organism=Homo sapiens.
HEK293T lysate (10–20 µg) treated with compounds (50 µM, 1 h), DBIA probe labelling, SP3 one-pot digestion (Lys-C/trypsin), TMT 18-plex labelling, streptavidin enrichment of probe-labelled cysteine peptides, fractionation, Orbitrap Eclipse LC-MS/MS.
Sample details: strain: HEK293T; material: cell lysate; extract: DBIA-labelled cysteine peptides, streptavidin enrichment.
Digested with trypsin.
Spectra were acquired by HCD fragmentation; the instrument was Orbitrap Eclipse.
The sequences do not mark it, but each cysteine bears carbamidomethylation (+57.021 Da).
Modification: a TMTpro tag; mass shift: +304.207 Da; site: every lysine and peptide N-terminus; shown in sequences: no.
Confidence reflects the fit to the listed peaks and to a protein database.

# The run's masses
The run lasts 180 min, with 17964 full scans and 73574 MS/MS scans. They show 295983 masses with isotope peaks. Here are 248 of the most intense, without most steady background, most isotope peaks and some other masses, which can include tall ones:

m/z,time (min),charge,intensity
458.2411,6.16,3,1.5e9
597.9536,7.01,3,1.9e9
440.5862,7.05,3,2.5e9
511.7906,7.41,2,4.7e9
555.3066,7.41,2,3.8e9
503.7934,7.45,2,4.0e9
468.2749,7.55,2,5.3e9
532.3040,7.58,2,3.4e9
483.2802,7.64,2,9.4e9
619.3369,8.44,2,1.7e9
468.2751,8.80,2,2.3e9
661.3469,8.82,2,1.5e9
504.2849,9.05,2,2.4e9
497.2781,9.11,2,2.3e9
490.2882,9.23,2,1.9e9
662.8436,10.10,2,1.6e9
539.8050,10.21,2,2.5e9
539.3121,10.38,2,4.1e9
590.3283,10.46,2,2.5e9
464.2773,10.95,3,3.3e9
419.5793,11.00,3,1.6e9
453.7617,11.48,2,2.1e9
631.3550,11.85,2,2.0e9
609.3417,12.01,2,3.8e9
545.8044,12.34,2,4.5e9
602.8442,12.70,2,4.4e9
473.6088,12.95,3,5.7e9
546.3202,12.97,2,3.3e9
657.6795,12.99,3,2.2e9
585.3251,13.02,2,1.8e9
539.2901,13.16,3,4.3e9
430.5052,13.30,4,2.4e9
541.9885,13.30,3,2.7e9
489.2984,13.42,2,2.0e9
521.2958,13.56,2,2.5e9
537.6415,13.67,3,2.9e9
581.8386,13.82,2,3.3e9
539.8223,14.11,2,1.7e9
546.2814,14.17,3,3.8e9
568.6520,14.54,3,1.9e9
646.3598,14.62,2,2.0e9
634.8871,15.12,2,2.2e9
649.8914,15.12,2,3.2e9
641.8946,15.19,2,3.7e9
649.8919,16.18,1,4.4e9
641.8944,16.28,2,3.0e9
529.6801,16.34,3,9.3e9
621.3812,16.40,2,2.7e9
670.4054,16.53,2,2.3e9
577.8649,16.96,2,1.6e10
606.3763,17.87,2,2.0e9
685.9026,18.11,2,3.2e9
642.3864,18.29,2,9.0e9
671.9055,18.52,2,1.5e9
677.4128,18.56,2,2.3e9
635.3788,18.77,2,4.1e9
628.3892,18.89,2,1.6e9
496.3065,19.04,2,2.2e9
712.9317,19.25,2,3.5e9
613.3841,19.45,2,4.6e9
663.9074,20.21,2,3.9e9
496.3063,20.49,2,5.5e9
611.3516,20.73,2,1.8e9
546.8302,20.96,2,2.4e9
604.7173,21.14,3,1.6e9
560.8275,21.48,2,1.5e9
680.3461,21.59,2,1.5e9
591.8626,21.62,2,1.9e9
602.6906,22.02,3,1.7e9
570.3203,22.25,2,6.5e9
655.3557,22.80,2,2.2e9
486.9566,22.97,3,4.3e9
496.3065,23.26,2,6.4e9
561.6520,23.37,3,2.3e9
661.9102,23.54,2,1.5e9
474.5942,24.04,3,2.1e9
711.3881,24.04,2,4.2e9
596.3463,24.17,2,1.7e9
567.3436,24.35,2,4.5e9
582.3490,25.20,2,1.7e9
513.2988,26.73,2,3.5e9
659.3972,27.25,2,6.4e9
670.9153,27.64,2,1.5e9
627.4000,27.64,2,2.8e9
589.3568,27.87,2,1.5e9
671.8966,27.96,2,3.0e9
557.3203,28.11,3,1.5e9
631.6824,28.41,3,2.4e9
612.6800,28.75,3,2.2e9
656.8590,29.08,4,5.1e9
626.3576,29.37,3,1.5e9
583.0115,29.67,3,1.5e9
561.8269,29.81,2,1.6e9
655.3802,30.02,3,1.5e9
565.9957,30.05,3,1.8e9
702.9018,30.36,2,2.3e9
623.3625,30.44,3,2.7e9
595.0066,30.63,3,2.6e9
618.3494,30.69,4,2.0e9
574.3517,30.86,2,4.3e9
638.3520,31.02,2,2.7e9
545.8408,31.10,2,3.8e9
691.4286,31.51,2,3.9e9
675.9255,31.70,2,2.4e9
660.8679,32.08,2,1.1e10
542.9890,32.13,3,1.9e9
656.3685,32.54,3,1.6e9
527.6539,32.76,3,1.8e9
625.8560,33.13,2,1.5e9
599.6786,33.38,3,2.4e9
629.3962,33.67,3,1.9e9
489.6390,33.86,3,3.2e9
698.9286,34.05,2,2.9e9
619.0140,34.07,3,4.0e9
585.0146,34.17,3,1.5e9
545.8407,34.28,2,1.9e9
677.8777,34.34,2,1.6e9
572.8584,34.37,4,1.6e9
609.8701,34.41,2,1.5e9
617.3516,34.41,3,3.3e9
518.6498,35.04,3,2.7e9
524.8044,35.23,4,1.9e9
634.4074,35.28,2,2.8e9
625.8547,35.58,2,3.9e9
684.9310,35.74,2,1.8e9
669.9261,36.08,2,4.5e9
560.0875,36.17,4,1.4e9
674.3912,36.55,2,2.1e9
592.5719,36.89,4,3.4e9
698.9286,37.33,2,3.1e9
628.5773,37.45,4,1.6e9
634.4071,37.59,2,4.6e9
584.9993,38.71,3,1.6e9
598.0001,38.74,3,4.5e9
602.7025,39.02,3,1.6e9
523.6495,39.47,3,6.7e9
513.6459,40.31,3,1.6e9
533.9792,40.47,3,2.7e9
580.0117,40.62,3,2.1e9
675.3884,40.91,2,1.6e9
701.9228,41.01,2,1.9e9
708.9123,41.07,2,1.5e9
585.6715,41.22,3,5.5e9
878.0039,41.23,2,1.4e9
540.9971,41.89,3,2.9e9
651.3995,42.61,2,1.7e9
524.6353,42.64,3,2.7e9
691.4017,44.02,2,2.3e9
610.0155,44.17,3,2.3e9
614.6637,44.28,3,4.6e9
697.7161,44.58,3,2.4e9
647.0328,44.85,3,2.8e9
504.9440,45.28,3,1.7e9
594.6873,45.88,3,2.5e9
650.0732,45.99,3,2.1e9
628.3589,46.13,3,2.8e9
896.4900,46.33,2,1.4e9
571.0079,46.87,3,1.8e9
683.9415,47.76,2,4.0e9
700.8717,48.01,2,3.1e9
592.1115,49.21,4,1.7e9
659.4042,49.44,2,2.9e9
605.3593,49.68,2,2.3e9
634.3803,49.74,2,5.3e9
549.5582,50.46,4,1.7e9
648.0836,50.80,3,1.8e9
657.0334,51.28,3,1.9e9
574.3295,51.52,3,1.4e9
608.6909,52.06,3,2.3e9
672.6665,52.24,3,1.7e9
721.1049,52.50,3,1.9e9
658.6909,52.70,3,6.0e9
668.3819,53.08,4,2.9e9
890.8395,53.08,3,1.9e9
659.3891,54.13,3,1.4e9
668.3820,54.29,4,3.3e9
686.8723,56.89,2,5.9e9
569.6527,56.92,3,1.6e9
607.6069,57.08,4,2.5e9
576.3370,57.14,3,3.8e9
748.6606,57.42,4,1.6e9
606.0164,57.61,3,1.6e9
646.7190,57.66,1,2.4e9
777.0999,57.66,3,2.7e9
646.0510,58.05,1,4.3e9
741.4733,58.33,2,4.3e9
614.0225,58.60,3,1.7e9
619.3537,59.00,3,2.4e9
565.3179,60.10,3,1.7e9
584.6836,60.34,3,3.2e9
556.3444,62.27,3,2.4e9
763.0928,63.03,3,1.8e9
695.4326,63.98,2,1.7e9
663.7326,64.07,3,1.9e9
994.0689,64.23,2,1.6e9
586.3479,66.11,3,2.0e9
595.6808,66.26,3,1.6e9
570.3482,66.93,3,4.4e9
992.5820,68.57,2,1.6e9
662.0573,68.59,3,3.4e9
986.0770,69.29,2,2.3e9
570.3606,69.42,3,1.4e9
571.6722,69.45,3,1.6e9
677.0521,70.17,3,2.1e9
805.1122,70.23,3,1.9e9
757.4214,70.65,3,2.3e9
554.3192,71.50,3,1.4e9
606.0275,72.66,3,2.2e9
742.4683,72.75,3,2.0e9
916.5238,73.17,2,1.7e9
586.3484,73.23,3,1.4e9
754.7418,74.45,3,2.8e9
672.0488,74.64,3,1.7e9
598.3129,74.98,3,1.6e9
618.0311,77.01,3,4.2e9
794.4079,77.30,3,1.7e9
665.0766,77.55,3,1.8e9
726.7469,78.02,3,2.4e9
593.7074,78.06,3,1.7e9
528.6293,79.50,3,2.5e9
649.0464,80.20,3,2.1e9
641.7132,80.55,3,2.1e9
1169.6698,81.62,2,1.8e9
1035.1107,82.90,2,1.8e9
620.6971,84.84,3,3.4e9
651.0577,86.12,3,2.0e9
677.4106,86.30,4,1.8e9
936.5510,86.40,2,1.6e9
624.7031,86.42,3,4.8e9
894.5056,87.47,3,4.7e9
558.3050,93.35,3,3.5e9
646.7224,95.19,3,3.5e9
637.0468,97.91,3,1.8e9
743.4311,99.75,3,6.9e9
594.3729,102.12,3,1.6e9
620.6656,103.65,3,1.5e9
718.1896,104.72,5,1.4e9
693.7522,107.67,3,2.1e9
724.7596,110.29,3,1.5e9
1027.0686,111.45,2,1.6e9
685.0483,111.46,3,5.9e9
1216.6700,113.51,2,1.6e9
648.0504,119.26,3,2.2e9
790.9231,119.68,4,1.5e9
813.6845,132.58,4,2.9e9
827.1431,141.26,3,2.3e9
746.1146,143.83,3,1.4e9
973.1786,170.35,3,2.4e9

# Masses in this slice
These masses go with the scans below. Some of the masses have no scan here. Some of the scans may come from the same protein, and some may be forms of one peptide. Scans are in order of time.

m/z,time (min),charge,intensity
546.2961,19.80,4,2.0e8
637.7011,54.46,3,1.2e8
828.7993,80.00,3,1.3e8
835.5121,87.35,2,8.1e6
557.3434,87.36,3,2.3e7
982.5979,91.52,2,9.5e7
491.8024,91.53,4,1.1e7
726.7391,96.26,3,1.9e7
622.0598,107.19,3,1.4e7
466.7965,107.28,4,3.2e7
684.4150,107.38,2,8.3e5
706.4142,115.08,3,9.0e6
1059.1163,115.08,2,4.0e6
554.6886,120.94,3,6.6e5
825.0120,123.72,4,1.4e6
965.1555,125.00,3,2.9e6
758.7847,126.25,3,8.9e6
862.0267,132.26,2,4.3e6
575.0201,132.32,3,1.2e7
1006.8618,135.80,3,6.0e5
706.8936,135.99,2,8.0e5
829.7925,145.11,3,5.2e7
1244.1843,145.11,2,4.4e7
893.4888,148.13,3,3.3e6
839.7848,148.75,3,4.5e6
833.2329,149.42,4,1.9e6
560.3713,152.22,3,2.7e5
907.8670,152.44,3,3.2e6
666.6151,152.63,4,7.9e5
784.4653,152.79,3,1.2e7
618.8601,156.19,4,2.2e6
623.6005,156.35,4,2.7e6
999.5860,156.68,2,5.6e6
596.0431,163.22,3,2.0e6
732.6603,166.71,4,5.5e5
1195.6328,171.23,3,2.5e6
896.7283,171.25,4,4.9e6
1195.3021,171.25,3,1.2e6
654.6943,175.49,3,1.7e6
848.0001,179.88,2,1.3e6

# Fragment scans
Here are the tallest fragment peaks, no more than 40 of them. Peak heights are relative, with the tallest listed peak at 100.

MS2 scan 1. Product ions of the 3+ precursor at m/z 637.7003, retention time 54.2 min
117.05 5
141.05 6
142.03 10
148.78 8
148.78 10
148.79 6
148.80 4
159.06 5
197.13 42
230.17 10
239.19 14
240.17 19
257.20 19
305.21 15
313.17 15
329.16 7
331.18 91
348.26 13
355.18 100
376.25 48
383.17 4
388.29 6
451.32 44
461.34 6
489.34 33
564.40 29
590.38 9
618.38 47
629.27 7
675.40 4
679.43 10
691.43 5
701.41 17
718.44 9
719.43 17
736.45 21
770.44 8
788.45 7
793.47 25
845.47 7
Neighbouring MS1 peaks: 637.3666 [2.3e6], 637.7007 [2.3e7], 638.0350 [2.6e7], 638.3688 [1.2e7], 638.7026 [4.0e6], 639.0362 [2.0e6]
Proposed peptides:
  ALLDN(+0.98)VDANDLK via the M+1 peak | 0.60
  ALLDNVDANDLK via the M+2 peak | 0.30
Annotation, taking the likeliest candidate: whole tag at 305.21; a1 at 348.26; b1 at 376.25; y1 at 451.32; a2 at 461.34; b2 at 489.34; y2 at 564.40; y3 at 679.43; y4 at 793.47

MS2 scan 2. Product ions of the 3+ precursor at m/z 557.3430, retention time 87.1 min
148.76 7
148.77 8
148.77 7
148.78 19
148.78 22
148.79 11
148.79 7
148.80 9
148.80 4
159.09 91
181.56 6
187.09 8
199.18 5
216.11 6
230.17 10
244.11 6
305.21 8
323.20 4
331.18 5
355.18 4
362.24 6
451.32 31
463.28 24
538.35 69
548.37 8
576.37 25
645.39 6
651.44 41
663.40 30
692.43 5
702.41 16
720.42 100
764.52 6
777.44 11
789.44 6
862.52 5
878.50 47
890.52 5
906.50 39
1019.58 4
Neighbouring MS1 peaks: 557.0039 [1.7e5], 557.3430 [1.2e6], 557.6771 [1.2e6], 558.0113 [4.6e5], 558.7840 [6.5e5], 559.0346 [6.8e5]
Proposed peptides:
  GTLSGWILSK | 0.99
Annotation: Imm-W at 159.09; int(GW-CO) at 216.11; int(GW) at 244.11; whole tag at 305.21; b1 at 362.24; y1 at 451.32; b2 at 463.28; y2 at 538.35; a3 at 548.37; b3 at 576.37; b4-H2O at 645.39; y3 at 651.44; b4 at 663.40; a5 at 692.43; b5-H2O at 702.41; b5 at 720.42; y4 at 764.52; a6 at 878.50; b6 at 906.50; b7 at 1019.58

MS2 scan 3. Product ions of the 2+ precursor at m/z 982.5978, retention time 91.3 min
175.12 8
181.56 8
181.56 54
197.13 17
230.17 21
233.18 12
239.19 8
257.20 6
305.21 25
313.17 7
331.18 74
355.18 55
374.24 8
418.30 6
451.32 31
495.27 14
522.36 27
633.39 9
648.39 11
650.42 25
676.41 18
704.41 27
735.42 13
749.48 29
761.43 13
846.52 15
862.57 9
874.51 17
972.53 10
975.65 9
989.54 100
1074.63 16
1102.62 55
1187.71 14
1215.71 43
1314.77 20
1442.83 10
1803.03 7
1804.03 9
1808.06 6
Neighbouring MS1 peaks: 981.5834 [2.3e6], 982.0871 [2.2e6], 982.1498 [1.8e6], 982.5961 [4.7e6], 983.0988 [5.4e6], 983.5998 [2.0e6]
Proposed peptides:
  FSHLVVDLVQAK | 0.90
Annotation: whole tag at 305.21; y1 at 451.32; y2 at 522.36; y3-NH3 at 633.39; y3 at 650.42; y4 at 749.48; y5 at 862.57; a7 at 1074.63; b7 at 1102.62; a8 at 1187.71; b8 at 1215.71; b9 at 1314.77; b10 at 1442.83

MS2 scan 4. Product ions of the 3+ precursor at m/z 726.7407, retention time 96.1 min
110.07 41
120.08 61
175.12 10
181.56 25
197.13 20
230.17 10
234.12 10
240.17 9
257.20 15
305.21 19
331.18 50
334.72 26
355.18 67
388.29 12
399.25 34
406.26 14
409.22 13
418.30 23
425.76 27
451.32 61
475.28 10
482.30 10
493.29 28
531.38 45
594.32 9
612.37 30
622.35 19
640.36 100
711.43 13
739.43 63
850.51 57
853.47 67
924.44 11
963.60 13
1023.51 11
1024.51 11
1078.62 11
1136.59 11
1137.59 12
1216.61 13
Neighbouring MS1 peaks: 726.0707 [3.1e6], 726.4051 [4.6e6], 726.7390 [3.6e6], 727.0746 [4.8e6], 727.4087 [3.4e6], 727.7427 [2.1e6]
Proposed peptides: no confident match

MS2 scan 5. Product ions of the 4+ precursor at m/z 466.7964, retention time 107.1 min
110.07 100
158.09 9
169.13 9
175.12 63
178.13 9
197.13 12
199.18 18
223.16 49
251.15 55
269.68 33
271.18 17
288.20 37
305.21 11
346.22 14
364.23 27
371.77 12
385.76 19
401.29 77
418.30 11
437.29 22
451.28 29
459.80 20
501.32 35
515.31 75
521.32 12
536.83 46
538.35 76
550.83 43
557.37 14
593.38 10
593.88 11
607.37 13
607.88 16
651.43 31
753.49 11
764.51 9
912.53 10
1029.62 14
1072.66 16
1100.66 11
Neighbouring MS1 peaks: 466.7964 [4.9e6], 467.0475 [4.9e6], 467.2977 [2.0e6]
Proposed peptides:
  IRPVMQALLHIIR | 0.99
Annotation: Imm-H at 110.07; y1-NH3 at 158.09; int(PV-CO) at 169.13; y1 at 175.12; int(PV) at 197.13; int(LH-CO) at 223.16; int(LH) at 251.15; y4++ at 269.68; y2-NH3 at 271.18; y2 at 288.20; whole tag at 305.21; int(LLH) at 364.23; b4++ at 385.76; y3 at 401.29; b1 at 418.30; b5++ at 451.28; b6++ at 515.31; y4-NH3 at 521.32; y4 at 538.35; b7++ at 550.83; b2-NH3 at 557.37; b8++ at 607.37; b8++ M+1 at 607.88; y5 at 651.43; b4-NH3 at 753.49; y6 at 764.51; b6 at 1029.62; a7 at 1072.66; b7 at 1100.66

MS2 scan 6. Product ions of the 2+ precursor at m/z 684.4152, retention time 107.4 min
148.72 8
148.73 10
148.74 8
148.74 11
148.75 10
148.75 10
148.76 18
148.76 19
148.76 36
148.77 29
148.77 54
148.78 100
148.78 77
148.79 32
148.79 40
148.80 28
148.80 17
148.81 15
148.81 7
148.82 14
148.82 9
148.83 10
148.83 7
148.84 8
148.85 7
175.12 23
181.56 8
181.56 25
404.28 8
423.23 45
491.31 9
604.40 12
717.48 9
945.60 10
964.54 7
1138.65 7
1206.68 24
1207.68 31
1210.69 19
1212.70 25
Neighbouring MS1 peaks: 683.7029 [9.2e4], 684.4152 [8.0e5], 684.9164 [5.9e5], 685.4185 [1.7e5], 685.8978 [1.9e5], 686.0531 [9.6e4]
Proposed peptides:
  VSILLDFTR | 0.90
Annotation: y1 at 175.12; b1 at 404.28; y3 at 423.23; b2 at 491.31; b3 at 604.40; b4 at 717.48; b6 at 945.60; y8 at 964.54

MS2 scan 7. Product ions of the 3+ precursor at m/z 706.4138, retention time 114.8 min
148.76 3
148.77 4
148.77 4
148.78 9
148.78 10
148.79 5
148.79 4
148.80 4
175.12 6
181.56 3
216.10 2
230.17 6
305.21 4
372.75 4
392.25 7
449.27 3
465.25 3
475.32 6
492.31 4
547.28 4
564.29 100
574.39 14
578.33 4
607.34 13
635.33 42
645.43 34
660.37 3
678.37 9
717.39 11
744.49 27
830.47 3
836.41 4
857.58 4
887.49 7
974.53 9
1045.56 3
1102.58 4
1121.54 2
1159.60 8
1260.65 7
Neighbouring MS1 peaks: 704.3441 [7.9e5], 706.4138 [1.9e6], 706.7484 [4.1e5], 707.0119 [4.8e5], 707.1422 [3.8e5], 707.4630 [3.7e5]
Proposed peptides:
  GLVAVITGGASGLGLATAER | 0.99
Annotation: y1 at 175.12; int(TGG) at 216.10; whole tag at 305.21; b2 at 475.32; y5 at 547.28; b3 at 574.39; b4 at 645.43; y6 at 660.37; y7 at 717.39; b5 at 744.49; y8 at 830.47; b6 at 857.58; y9 at 887.49; y10 at 974.53; y11 at 1045.56; y12 at 1102.58; y13 at 1159.60; y14 at 1260.65

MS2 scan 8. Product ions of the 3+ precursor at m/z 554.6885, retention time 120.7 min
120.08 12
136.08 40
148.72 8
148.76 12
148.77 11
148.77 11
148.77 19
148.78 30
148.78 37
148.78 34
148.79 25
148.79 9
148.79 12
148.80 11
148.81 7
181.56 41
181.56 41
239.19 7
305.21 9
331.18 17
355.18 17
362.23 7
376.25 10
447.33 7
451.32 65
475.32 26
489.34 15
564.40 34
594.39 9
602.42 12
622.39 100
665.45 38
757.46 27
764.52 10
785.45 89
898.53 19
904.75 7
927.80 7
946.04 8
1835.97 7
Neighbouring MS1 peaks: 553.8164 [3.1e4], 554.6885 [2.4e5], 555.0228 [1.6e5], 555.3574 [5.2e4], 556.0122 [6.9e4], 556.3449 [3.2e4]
Proposed peptides:
  GLFYLVTIK | 0.99
Annotation: Imm-F at 120.08; Imm-Y at 136.08; whole tag at 305.21; b1 at 362.23; a2 at 447.33; y1 at 451.32; b2 at 475.32; y2 at 564.40; a3 at 594.39; b3 at 622.39; y3 at 665.45; a4 at 757.46; y4 at 764.52; b4 at 785.45; b5 at 898.53

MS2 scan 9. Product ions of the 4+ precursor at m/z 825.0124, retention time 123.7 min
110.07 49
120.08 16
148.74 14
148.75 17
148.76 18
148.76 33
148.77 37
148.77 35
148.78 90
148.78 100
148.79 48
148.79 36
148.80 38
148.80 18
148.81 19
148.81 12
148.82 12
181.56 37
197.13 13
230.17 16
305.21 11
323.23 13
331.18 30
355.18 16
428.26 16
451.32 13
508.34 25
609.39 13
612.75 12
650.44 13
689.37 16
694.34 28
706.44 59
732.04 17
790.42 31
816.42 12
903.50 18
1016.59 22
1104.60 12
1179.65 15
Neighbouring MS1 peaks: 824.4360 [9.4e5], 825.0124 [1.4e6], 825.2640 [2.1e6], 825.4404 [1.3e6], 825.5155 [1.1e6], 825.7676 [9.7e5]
Proposed peptides:
  QGVLGIKVKIMLPWDPTGK | 0.90
Annotation: whole tag at 305.21; y1 at 451.32; y2 at 508.34; y3 at 609.39; b9+++ at 612.75; b10+++ at 650.44; y4 at 706.44; y7 at 1104.60

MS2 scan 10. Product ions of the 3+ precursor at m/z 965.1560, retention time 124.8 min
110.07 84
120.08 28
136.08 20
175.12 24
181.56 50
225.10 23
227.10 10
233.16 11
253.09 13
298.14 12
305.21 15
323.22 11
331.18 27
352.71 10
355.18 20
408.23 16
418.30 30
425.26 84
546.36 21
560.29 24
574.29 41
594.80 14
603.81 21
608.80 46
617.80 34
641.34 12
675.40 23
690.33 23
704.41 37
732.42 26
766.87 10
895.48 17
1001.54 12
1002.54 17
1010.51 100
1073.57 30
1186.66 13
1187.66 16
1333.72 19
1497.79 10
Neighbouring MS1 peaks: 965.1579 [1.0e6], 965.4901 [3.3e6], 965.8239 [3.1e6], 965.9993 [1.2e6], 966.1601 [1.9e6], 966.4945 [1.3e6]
Proposed peptides:
  LQEGYDHSYYFIATFITDHIR | 0.99
Annotation: Imm-H at 110.07; Imm-F at 120.08; Imm-Y at 136.08; y1 at 175.12; int(HS) at 225.10; int(DH) at 253.09; whole tag at 305.21; y3-NH3 at 408.23; b1 at 418.30; y3 at 425.26; b2 at 546.36; b7++ at 574.29; b8-H2O++ at 608.80; b8++ at 617.80; y5 at 641.34; b3 at 675.40; b9-H2O++ at 690.33; b4 at 732.42; b5 at 895.48; y8 at 1002.54; b6 at 1010.51; y9 at 1073.57; y10 at 1186.66; y10 M+1 at 1187.66; y11 at 1333.72

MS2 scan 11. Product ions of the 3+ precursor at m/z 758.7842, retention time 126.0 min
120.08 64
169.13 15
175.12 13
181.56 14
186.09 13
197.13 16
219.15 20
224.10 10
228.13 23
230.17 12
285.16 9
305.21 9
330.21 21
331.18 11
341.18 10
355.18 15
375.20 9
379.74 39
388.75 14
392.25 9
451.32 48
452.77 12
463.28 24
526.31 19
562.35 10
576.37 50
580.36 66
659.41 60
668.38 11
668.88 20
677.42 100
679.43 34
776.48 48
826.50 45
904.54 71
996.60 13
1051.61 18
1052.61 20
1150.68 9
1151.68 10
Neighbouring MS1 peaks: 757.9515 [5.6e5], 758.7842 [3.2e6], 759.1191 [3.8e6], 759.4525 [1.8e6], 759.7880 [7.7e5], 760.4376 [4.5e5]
Proposed peptides:
  SALTVQFVQGIFVEK | 0.99
Annotation: Imm-F at 120.08; int(QG) at 186.09; int(VQ) at 228.13; int(VQG) at 285.16; whole tag at 305.21; int(VQF) at 375.20; b1 at 392.25; y1 at 451.32; b2 at 463.28; y2-H2O at 562.35; b3 at 576.37; y2 at 580.36; b4-H2O at 659.41; b4 at 677.42; y3 at 679.43; b5 at 776.48; y4 at 826.50; b6 at 904.54; y6 at 996.60; b7 at 1051.61; b7 M+1 at 1052.61; b8 at 1150.68; b8 M+1 at 1151.68

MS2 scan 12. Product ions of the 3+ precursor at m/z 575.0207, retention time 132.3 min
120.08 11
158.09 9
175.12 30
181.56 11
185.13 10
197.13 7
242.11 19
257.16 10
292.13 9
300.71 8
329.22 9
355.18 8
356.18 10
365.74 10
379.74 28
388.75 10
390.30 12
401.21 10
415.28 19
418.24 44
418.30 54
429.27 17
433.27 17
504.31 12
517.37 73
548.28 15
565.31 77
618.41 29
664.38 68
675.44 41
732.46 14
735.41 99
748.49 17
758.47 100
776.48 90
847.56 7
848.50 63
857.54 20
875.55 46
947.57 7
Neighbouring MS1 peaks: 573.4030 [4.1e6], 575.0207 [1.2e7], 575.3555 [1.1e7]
Proposed peptides:
  LVTGTVLAVFGSVR | 0.99
Annotation: Imm-F at 120.08; y1-NH3 at 158.09; y1 at 175.12; int(LA) at 185.13; y2-NH3 at 257.16; int(FGS) at 292.13; a1 at 390.30; y4-NH3 at 401.21; y4 at 418.24; b1 at 418.30; b2 at 517.37; y5-NH3 at 548.28; y5 at 565.31; b3 at 618.41; y6 at 664.38; b4 at 675.44; y7 at 735.41; a5 at 748.49; b5-H2O at 758.47; b5 at 776.48; a6 at 847.56; y8 at 848.50; b6-H2O at 857.54; b6 at 875.55; y9 at 947.57

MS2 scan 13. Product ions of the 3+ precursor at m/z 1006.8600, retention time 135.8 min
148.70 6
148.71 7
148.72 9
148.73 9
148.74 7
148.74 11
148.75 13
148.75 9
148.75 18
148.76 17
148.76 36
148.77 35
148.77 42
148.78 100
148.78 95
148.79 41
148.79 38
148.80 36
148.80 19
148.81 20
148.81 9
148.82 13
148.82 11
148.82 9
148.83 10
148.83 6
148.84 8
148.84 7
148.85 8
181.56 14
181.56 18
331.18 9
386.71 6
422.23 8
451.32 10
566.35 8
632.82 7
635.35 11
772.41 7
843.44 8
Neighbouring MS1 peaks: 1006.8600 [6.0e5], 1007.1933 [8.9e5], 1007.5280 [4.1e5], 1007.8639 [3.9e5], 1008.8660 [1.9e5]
Proposed peptides:
  GLCHAYWAPNFWALYNALDK | 0.90
Annotation: b4++ at 386.71; b5++ at 422.23; y1 at 451.32; y2 at 566.35; b3 at 635.35; b4 at 772.41; b5 at 843.44

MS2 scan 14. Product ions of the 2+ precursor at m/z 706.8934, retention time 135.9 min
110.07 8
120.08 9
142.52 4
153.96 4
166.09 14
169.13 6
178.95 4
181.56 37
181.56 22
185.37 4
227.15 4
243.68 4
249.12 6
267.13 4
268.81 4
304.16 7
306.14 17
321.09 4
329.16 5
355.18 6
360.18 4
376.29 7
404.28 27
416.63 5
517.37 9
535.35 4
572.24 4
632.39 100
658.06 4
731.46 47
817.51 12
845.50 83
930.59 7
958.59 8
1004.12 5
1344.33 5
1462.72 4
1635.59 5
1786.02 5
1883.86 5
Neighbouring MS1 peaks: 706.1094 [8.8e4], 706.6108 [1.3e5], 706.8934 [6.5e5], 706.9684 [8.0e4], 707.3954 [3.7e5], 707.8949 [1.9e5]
Proposed peptides:
  VLDVNLMGTF | 0.99
Annotation: Imm-F at 120.08; y1 at 166.09; y2-H2O at 249.12; y2 at 267.13; y3-H2O at 306.14; a1 at 376.29; b1 at 404.28; b2 at 517.37; b3 at 632.39; b4 at 731.46; a5 at 817.51; b5 at 845.50; a6 at 930.59; b6 at 958.59

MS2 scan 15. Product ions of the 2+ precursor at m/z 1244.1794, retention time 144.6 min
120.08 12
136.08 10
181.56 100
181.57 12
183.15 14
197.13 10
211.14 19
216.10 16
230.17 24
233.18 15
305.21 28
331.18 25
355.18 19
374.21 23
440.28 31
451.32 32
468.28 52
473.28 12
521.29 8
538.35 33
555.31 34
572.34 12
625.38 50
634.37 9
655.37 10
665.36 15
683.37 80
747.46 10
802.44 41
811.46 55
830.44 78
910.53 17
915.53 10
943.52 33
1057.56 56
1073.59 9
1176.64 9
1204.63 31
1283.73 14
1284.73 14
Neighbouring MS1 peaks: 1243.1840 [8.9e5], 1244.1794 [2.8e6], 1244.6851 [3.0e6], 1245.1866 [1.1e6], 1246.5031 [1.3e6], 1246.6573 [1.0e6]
Proposed peptides:
  YSQFINFPIYVWSSK | 0.99
Annotation: Imm-F at 120.08; Imm-Y at 136.08; int(PI-CO) at 183.15; int(PI) at 211.14; int(SQ) at 216.10; whole tag at 305.21; int(PIY) at 374.21; a1 at 440.28; y1 at 451.32; b1 at 468.28; int(PIYV) at 473.28; y2 at 538.35; b2 at 555.31; y3 at 625.38; a3 at 655.37; b3-H2O at 665.36; b3 at 683.37; a4 at 802.44; y4 at 811.46; b4 at 830.44; y5 at 910.53; a5 at 915.53; b5 at 943.52; b6 at 1057.56; y6 at 1073.59; a7 at 1176.64; b7 at 1204.63; y8 at 1283.73; y8 M+1 at 1284.73

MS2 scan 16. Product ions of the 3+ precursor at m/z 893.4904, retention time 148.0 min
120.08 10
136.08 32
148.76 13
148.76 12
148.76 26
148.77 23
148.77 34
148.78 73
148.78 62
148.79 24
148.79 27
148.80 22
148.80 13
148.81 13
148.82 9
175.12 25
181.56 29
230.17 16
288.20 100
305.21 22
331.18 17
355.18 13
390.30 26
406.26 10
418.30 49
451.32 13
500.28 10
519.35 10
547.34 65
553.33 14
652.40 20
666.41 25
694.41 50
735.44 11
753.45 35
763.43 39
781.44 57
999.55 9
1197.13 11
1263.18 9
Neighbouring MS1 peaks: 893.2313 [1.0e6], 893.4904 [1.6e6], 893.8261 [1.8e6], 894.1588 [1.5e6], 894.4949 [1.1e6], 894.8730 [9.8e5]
Proposed peptides:
  TFVTYTVYVSMIALERPDLR | 0.90
Annotation: Imm-F at 120.08; Imm-Y at 136.08; y1 at 175.12; y2 at 288.20; whole tag at 305.21; b1 at 406.26; y4 at 500.28; b2 at 553.33; b3 at 652.40; b4-H2O at 735.44; b4 at 753.45; b6-H2O at 999.55

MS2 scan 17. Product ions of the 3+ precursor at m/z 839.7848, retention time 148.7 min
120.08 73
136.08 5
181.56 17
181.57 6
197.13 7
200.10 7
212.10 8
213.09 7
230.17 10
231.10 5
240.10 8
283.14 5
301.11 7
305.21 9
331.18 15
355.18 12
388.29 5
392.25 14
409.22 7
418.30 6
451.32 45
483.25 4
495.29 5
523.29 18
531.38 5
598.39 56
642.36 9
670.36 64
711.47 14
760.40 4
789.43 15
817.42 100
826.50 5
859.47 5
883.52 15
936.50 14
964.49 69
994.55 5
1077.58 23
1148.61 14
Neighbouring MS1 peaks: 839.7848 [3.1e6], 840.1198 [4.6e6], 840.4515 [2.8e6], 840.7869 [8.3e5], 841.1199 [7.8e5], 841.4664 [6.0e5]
Proposed peptides:
  SMFFFLAQTEQGDIFK | 0.99
Annotation: Imm-F at 120.08; int(AQ) at 200.10; int(TE-H2O) at 213.09; int(TE) at 231.10; int(QGD) at 301.11; whole tag at 305.21; b1 at 392.25; y1 at 451.32; a2 at 495.29; b2 at 523.29; y2 at 598.39; a3 at 642.36; b3 at 670.36; y3 at 711.47; a4 at 789.43; b4 at 817.42; y4 at 826.50; y5 at 883.52; a5 at 936.50; b5 at 964.49; y6-NH3 at 994.55; b6 at 1077.58; b7 at 1148.61

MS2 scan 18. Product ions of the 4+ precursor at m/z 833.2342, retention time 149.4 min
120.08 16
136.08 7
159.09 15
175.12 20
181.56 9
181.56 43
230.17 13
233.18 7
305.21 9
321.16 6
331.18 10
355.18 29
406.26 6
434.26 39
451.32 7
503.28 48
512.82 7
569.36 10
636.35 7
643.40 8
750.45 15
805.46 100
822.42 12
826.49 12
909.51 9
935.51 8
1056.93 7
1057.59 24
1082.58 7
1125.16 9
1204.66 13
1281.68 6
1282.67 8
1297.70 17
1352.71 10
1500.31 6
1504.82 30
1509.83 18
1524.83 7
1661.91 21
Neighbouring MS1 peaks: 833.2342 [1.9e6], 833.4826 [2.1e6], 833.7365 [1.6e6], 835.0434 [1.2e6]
Proposed peptides:
  KGETIFVERPLVAAQFLWNALYR | 0.99
Annotation: Imm-F at 120.08; Imm-Y at 136.08; Imm-W at 159.09; y1 at 175.12; whole tag at 305.21; y2-NH3 at 321.16; b4++ at 512.82; b5++ at 569.36; y5 at 636.35; y6 at 822.42; b9-NH3++ at 826.49; y15++ at 909.51; y7 at 935.51; y8 at 1082.58; y10 at 1281.68; y10 M+1 at 1282.67; y11 at 1352.71; y14 at 1661.91

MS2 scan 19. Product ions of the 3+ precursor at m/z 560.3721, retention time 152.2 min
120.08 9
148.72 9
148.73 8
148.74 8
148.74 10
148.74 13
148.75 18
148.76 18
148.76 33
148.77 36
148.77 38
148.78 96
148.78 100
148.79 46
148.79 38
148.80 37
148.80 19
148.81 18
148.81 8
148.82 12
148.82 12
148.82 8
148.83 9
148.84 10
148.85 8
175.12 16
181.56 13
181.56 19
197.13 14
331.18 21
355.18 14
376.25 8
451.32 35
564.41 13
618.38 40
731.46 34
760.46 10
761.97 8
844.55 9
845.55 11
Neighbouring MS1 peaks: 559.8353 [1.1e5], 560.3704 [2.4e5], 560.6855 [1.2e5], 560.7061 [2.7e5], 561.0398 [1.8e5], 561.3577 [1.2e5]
Proposed peptides:
  AIEIIISALK | 0.99
Annotation: b1 at 376.25; y1 at 451.32; y2 at 564.41; b3 at 618.38; b4 at 731.46; b5 at 844.55

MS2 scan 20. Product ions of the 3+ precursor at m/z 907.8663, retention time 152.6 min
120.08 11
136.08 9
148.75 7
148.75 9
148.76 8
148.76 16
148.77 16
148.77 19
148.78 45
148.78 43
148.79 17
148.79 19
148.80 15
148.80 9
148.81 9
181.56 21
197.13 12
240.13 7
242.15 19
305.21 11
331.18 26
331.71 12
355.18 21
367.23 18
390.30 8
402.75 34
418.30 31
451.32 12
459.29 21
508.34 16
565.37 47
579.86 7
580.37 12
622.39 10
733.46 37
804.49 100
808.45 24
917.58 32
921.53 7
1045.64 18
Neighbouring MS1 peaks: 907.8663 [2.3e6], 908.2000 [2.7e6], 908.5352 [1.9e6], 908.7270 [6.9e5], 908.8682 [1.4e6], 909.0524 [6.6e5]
Proposed peptides:
  IFPAALQLVASGTVQLGENGK | 0.99
Annotation: Imm-F at 120.08; int(PAA) at 240.13; int(LQ) at 242.15; whole tag at 305.21; a1 at 390.30; b1 at 418.30; y1 at 451.32; y2 at 508.34; b2 at 565.37; y3 at 622.39; b4 at 733.46; b5 at 804.49; y5 at 808.45; b6 at 917.58; y6 at 921.53; b7 at 1045.64

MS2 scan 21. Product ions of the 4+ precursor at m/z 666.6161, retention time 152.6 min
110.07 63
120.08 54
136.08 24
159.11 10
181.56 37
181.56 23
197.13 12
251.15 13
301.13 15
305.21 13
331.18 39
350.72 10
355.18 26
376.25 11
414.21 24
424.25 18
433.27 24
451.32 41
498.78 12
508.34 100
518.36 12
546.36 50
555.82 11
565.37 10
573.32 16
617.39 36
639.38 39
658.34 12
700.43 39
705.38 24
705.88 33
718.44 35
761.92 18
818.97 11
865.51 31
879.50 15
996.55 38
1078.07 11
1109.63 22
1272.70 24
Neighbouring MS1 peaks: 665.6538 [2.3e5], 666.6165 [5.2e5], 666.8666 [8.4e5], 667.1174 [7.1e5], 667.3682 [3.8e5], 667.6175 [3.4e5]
Proposed peptides:
  AGIATFMIYHLIQTCMGK | 0.99
Annotation: Imm-H at 110.07; Imm-F at 120.08; Imm-Y at 136.08; int(HL) at 251.15; int(YH) at 301.13; whole tag at 305.21; b1 at 376.25; int(IYH) at 414.21; b2 at 433.27; y1 at 451.32; y2 at 508.34; a3 at 518.36; b3 at 546.36; b4 at 617.39; y3 at 639.38; b5-H2O at 700.43; b10++ at 705.38; b10++ M+1 at 705.88; b5 at 718.44; b11++ at 761.92; b6 at 865.51; b7 at 996.55; b8 at 1109.63; b9 at 1272.70

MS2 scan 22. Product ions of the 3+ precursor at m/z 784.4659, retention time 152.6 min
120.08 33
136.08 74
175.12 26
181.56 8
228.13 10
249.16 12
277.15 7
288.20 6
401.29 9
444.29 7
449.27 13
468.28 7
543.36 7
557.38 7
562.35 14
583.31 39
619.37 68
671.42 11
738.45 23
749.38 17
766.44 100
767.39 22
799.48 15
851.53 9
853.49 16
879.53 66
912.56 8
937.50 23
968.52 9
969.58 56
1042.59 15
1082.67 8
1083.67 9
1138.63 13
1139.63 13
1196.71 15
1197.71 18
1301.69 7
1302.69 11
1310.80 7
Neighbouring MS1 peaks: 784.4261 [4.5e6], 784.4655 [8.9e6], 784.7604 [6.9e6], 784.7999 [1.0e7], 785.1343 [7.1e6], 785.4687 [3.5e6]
Proposed peptides:
  GSIGFLYLNIGLQNGVLLR | 0.99
Annotation: Imm-F at 120.08; Imm-Y at 136.08; y1 at 175.12; int(LN) at 228.13; int(LY-CO) at 249.16; int(LY) at 277.15; y2 at 288.20; y3 at 401.29; b2 at 449.27; y5 at 557.38; b3 at 562.35; b4 at 619.37; y6 at 671.42; a5 at 738.45; b5 at 766.44; y7 at 799.48; a6 at 851.53; b6 at 879.53; y8 at 912.56; y9 at 969.58; b7 at 1042.59; y10 at 1082.67; y10 M+1 at 1083.67; y11 at 1196.71; y11 M+1 at 1197.71

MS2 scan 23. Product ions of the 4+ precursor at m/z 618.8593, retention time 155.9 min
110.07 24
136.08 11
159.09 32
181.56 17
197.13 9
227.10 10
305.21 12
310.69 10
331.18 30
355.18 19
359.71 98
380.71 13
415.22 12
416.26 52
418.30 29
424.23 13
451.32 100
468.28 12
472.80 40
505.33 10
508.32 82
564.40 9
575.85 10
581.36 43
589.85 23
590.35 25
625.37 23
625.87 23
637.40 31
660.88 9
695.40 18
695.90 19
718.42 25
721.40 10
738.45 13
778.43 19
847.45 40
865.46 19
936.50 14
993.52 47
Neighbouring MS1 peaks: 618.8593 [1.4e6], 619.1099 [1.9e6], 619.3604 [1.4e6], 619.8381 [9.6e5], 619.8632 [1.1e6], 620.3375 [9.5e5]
Proposed peptides:
  YIHILAYAASVVETWK | 0.99
Annotation: Imm-H at 110.07; Imm-Y at 136.08; Imm-W at 159.09; whole tag at 305.21; y2-NH3++ at 310.69; b3++ at 359.71; b4++ at 416.26; y1 at 451.32; b1 at 468.28; b5++ at 472.80; b6++ at 508.32; b2 at 581.36; b7++ at 589.85; b7++ M+1 at 590.35; b8++ at 625.37; b8++ M+1 at 625.87; y2 at 637.40; b9++ at 660.88; b10-H2O++ at 695.40; b10-H2O++ M+1 at 695.90; b3 at 718.42; y3 at 738.45

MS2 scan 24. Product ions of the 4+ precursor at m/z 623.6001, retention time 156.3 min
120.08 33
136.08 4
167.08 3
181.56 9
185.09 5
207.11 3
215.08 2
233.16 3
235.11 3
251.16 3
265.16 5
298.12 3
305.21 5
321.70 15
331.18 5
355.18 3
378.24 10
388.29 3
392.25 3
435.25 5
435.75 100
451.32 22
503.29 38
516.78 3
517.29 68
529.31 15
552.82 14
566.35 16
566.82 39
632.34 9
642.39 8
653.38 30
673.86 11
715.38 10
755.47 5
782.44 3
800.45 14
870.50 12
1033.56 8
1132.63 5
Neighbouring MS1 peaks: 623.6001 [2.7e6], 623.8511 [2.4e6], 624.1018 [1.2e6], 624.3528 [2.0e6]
Proposed peptides:
  SHLLDYVMTTLLFSDK | 0.99
Annotation: Imm-F at 120.08; Imm-Y at 136.08; int(FS-CO) at 207.11; int(FS) at 235.11; b2++ at 265.16; whole tag at 305.21; b3++ at 321.70; b4++ at 378.24; b1 at 392.25; b5++ at 435.75; y1 at 451.32; b6++ at 517.29; b2 at 529.31; y2 at 566.35; b7++ at 566.82; b8++ at 632.34; b3 at 642.39; y3 at 653.38; b9-H2O++ at 673.86; b4 at 755.47; y4-H2O at 782.44; y4 at 800.45; b5 at 870.50; b6 at 1033.56; b7 at 1132.63

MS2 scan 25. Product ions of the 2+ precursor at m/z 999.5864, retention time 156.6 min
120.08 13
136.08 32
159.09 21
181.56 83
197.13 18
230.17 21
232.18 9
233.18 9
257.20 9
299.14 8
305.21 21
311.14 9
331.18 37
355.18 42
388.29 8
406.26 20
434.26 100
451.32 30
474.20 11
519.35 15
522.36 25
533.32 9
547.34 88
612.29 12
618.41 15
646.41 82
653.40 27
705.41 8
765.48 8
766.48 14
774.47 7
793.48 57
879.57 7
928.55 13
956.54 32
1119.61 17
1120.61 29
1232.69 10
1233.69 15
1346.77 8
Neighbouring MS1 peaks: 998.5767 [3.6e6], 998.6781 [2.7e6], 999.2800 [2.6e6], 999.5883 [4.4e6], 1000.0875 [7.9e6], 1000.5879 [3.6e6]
Proposed peptides:
  ELVFYYLIMAK | 0.99
Annotation: Imm-F at 120.08; Imm-Y at 136.08; whole tag at 305.21; int(FY) at 311.14; a1 at 406.26; b1 at 434.26; y1 at 451.32; int(FYY) at 474.20; a2 at 519.35; y2 at 522.36; b2 at 547.34; a3 at 618.41; b3 at 646.41; y3 at 653.40; a4 at 765.48; y4 at 766.48; b4 at 793.48; y5 at 879.57; a5 at 928.55; b5 at 956.54; b6 at 1119.61; b7 at 1232.69; b7 M+1 at 1233.69

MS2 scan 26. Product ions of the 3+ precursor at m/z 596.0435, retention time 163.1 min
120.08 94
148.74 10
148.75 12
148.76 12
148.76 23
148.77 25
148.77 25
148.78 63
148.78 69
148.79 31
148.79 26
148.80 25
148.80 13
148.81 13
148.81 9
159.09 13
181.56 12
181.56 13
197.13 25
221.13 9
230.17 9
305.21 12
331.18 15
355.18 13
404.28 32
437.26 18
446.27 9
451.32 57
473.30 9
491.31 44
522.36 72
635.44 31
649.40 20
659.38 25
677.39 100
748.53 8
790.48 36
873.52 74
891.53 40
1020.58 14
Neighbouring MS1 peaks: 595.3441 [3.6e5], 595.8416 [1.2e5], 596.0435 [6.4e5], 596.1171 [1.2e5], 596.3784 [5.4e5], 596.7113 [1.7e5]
Proposed peptides:
  VSWITFLLAK | 0.99
Annotation: Imm-F at 120.08; Imm-W at 159.09; whole tag at 305.21; b1 at 404.28; y1 at 451.32; b2-H2O at 473.30; b2 at 491.31; y2 at 522.36; y3 at 635.44; a3 at 649.40; b3-H2O at 659.38; b3 at 677.39; y4 at 748.53; b4 at 790.48; b5-H2O at 873.52; b5 at 891.53; b6-H2O at 1020.58

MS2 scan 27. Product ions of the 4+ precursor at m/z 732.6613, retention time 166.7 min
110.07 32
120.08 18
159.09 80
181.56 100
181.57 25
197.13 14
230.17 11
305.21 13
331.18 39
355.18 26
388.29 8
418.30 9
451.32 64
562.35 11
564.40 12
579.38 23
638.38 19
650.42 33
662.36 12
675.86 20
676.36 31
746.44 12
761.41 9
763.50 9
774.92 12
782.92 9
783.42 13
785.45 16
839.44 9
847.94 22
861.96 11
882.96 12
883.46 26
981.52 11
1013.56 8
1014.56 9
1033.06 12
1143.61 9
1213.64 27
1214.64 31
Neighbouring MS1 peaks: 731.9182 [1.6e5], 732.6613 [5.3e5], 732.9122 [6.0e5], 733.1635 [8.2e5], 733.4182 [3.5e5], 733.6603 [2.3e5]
Proposed peptides:
  GYIFIDEAHITEALTWLAQK | 0.99
Annotation: Imm-H at 110.07; Imm-F at 120.08; Imm-W at 159.09; whole tag at 305.21; y1 at 451.32; y2-NH3 at 562.35; y2 at 579.38; b3 at 638.38; y3 at 650.42; b9++ at 675.86; b9++ M+1 at 676.36; y4 at 763.50; b11++ at 782.92; b11++ M+1 at 783.42; b4 at 785.45; b13++ at 882.96; b6 at 1013.56; b6 M+1 at 1014.56; b8 at 1213.64; b8 M+1 at 1214.64

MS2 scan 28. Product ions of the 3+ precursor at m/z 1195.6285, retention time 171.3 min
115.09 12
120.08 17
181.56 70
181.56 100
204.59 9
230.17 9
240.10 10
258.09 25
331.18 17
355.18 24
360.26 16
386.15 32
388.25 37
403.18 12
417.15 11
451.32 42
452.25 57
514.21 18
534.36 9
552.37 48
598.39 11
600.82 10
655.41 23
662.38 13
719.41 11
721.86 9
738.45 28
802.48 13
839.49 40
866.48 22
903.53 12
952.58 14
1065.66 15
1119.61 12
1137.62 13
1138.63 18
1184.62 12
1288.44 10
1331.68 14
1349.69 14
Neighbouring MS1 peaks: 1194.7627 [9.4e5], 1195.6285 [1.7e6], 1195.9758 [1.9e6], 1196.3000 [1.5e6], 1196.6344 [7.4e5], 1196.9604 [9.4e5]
Proposed peptides:
  M(+15.99)PLGFTFSFPCQQ(+0.98)TSLDAGILITWTK | 0.35
  M(+15.99)PLGFTFSFPCQ(+0.98)QTSLDAGILITWTK | 0.35
  M(+15.99)PLGFTFSFPCQQTSLDAGILITWTK via the M+1 peak | 0.15
Annotation, taking the likeliest candidate: Imm-F at 120.08; int(PCQ) at 386.15; y1 at 451.32; b1 at 452.25; y2-H2O at 534.36; y2 at 552.37; b3-CH4SO at 598.39; b4-CH4SO at 655.41; b3 at 662.38; b4 at 719.41; y3 at 738.45; y12-H2O++ at 802.48; y4 at 839.49; b5 at 866.48; b6-CH4SO at 903.53; y5 at 952.58; y6 at 1065.66; b8-CH4SO at 1137.62; b8-CH4SO M+1 at 1138.63

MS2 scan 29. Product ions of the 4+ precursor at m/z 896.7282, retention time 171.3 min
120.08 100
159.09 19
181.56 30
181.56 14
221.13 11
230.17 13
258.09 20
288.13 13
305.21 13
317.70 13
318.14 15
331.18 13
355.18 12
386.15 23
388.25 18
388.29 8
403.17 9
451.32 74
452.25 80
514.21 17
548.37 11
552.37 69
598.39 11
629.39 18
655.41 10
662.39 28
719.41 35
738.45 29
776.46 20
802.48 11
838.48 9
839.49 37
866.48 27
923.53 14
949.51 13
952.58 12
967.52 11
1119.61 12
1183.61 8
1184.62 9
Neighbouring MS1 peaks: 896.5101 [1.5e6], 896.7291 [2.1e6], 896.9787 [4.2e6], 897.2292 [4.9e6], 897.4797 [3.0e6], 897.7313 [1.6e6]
Proposed peptides:
  M(+15.99)PLGFTFSFPCQQTSLDAGILITWTK | 0.90
Annotation: Imm-F at 120.08; Imm-W at 159.09; int(PC) at 258.09; int(TW) at 288.13; whole tag at 305.21; int(PCQ) at 386.15; y1 at 451.32; b1 at 452.25; int(PCQQ) at 514.21; y2 at 552.37; b3-CH4SO at 598.39; b4-CH4SO at 655.41; b3 at 662.39; b4 at 719.41; y3 at 738.45; y12-H2O++ at 802.48; a5 at 838.48; y4 at 839.49; b5 at 866.48; b6-H2O at 949.51; y5 at 952.58; b6 at 967.52; b8-H2O at 1183.61; b8-H2O M+1 at 1184.62

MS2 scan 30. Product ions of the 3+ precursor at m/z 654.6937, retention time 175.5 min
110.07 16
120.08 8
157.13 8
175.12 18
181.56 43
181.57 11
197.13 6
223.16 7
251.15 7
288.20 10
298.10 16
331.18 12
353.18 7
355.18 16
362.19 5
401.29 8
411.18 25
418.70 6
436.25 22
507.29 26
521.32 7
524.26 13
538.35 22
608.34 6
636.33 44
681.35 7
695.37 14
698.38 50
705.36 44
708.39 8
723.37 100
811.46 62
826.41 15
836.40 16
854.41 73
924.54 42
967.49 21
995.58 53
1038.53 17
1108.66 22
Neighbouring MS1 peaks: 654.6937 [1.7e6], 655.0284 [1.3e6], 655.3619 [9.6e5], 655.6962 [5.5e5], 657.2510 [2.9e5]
Proposed peptides:
  MAESMLAILCHILR | 0.99
Annotation: Imm-H at 110.07; y1 at 175.12; int(HI-CO) at 223.16; int(HI) at 251.15; y2 at 288.20; int(CH) at 298.10; y3 at 401.29; int(LCH) at 411.18; b1 at 436.25; b2 at 507.29; y4-NH3 at 521.32; int(ILCH) at 524.26; y4 at 538.35; a3 at 608.34; b3 at 636.33; y5-NH3 at 681.35; a4 at 695.37; y5 at 698.38; b4-H2O at 705.36; b4 at 723.37; y6 at 811.46; a5 at 826.41; b5-H2O at 836.40; b5 at 854.41; y7 at 924.54; b6 at 967.49; y8 at 995.58; b7 at 1038.53; y9 at 1108.66

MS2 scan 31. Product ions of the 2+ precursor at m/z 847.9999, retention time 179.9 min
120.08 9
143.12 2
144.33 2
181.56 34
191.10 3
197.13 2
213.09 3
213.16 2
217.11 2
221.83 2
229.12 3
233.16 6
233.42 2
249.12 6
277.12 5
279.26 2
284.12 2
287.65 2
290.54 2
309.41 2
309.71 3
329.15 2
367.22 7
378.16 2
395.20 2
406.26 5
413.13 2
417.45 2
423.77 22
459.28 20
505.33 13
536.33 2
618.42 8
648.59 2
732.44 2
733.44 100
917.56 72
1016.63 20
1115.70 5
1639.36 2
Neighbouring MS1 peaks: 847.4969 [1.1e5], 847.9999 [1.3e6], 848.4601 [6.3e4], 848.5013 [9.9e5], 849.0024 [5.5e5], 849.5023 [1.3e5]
Proposed peptides:
  TVLDLAVVLFETA | 0.99
Annotation: Imm-F at 120.08; y2 at 191.10; int(VL) at 213.16; int(LD) at 229.12; int(FE-CO) at 249.12; int(FE) at 277.12; int(FET) at 378.16; b1 at 406.26; b2 at 505.33; b3 at 618.42; b4 at 733.44; b6 at 917.56; b7 at 1016.63; b8 at 1115.70

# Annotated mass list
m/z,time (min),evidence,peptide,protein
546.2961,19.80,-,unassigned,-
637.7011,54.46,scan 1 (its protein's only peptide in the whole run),ALLDN(+0.98)VDANDLK via the M+1 peak (uncertain),RALGAPA2 (rests on one peptide)
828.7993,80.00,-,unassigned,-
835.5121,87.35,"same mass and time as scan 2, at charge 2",GTLSGWILSK,CANX
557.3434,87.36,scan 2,GTLSGWILSK,CANX
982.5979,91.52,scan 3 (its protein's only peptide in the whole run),FSHLVVDLVQAK,SEMA5B (rests on one peptide)
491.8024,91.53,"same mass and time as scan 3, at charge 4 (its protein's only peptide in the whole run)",FSHLVVDLVQAK,SEMA5B (rests on one peptide)
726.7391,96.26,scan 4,unassigned,-
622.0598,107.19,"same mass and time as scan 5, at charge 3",IRPVMQALLHIIR,IPO7
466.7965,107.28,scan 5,IRPVMQALLHIIR,IPO7
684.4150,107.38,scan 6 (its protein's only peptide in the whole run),VSILLDFTR,PGS1 (rests on one peptide)
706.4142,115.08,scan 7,GLVAVITGGASGLGLATAER,HSD17B10
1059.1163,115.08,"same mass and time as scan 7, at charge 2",GLVAVITGGASGLGLATAER,HSD17B10
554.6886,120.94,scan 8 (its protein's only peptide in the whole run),GLFYLVTIK,HEMK2 (rests on one peptide)
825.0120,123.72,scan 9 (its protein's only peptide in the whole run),QGVLGIKVKIMLPWDPTGK,RPS3 (rests on one peptide)
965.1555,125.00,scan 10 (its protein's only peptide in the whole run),LQEGYDHSYYFIATFITDHIR,ESD (rests on one peptide)
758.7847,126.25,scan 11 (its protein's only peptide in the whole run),SALTVQFVQGIFVEK,RAP1A (or a close relative) (rests on one peptide)
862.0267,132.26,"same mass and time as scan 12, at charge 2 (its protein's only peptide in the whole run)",LVTGTVLAVFGSVR,POLD2 (rests on one peptide)
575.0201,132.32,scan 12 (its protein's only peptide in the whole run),LVTGTVLAVFGSVR,POLD2 (rests on one peptide)
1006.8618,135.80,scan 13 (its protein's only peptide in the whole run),GLCHAYWAPNFWALYNALDK,ALG8 (rests on one peptide)
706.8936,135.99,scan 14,VLDVNLMGTF,HSD17B10
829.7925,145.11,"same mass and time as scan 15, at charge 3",YSQFINFPIYVWSSK,HSP90B1
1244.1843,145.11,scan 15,YSQFINFPIYVWSSK,HSP90B1
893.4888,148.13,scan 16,TFVTYTVYVSMIALERPDLR,PSMD6
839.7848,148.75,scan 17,SMFFFLAQTEQGDIFK,SF3B3
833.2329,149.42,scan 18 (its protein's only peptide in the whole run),KGETIFVERPLVAAQFLWNALYR,SMYD5 (rests on one peptide)
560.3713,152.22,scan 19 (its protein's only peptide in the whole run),AIEIIISALK,KIF14 (rests on one peptide)
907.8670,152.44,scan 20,IFPAALQLVASGTVQLGENGK,GART
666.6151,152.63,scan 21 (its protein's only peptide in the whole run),AGIATFMIYHLIQTCMGK,KAT14 (rests on one peptide)
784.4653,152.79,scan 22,GSIGFLYLNIGLQNGVLLR,SF3B3
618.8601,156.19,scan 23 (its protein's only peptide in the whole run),YIHILAYAASVVETWK,NELFCD (rests on one peptide)
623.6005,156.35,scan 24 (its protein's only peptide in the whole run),SHLLDYVMTTLLFSDK,TRIP13 (rests on one peptide)
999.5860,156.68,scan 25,ELVFYYLIMAK,"A2M of Bos taurus, a contaminant"
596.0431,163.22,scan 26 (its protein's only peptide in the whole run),VSWITFLLAK,RB1 (rests on one peptide)
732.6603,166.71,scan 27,GYIFIDEAHITEALTWLAQK,"A2M of Bos taurus, a contaminant"
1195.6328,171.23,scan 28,M(+15.99)PLGFTFSFPCQQ(+0.98)TSLDAGILITWTK (uncertain),HK1
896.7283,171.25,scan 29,M(+15.99)PLGFTFSFPCQQTSLDAGILITWTK,HK1
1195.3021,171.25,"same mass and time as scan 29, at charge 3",M(+15.99)PLGFTFSFPCQQTSLDAGILITWTK,HK1
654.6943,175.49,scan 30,MAESMLAILCHILR,HUWE1
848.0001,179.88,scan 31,TVLDLAVVLFETA,HSP90B1

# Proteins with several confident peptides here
- Scans 7 and 14: 2 peptides of 3-hydroxyacyl-CoA dehydrogenase type-2 (HSD17B10, Q99714). These scans cover residues 10-29 and 117-126 of its 261 residues.
- Scans 15 and 31: 2 peptides of Endoplasmin (HSP90B1, P14625). These scans cover residues 271-285 and 709-721 of its 803 residues.
- Scans 17 and 22: 2 peptides of Splicing factor 3B subunit 3 (SF3B3, Q15393). These scans cover residues 297-312 and 658-676 of its 1217 residues.
- Scans 25 and 27: 2 peptides of Alpha-2-macroglobulin (A2M, Q7SIH1, Bos taurus), a common contaminant. These scans cover residues 492-502 and 1091-1110 of its 1510 residues.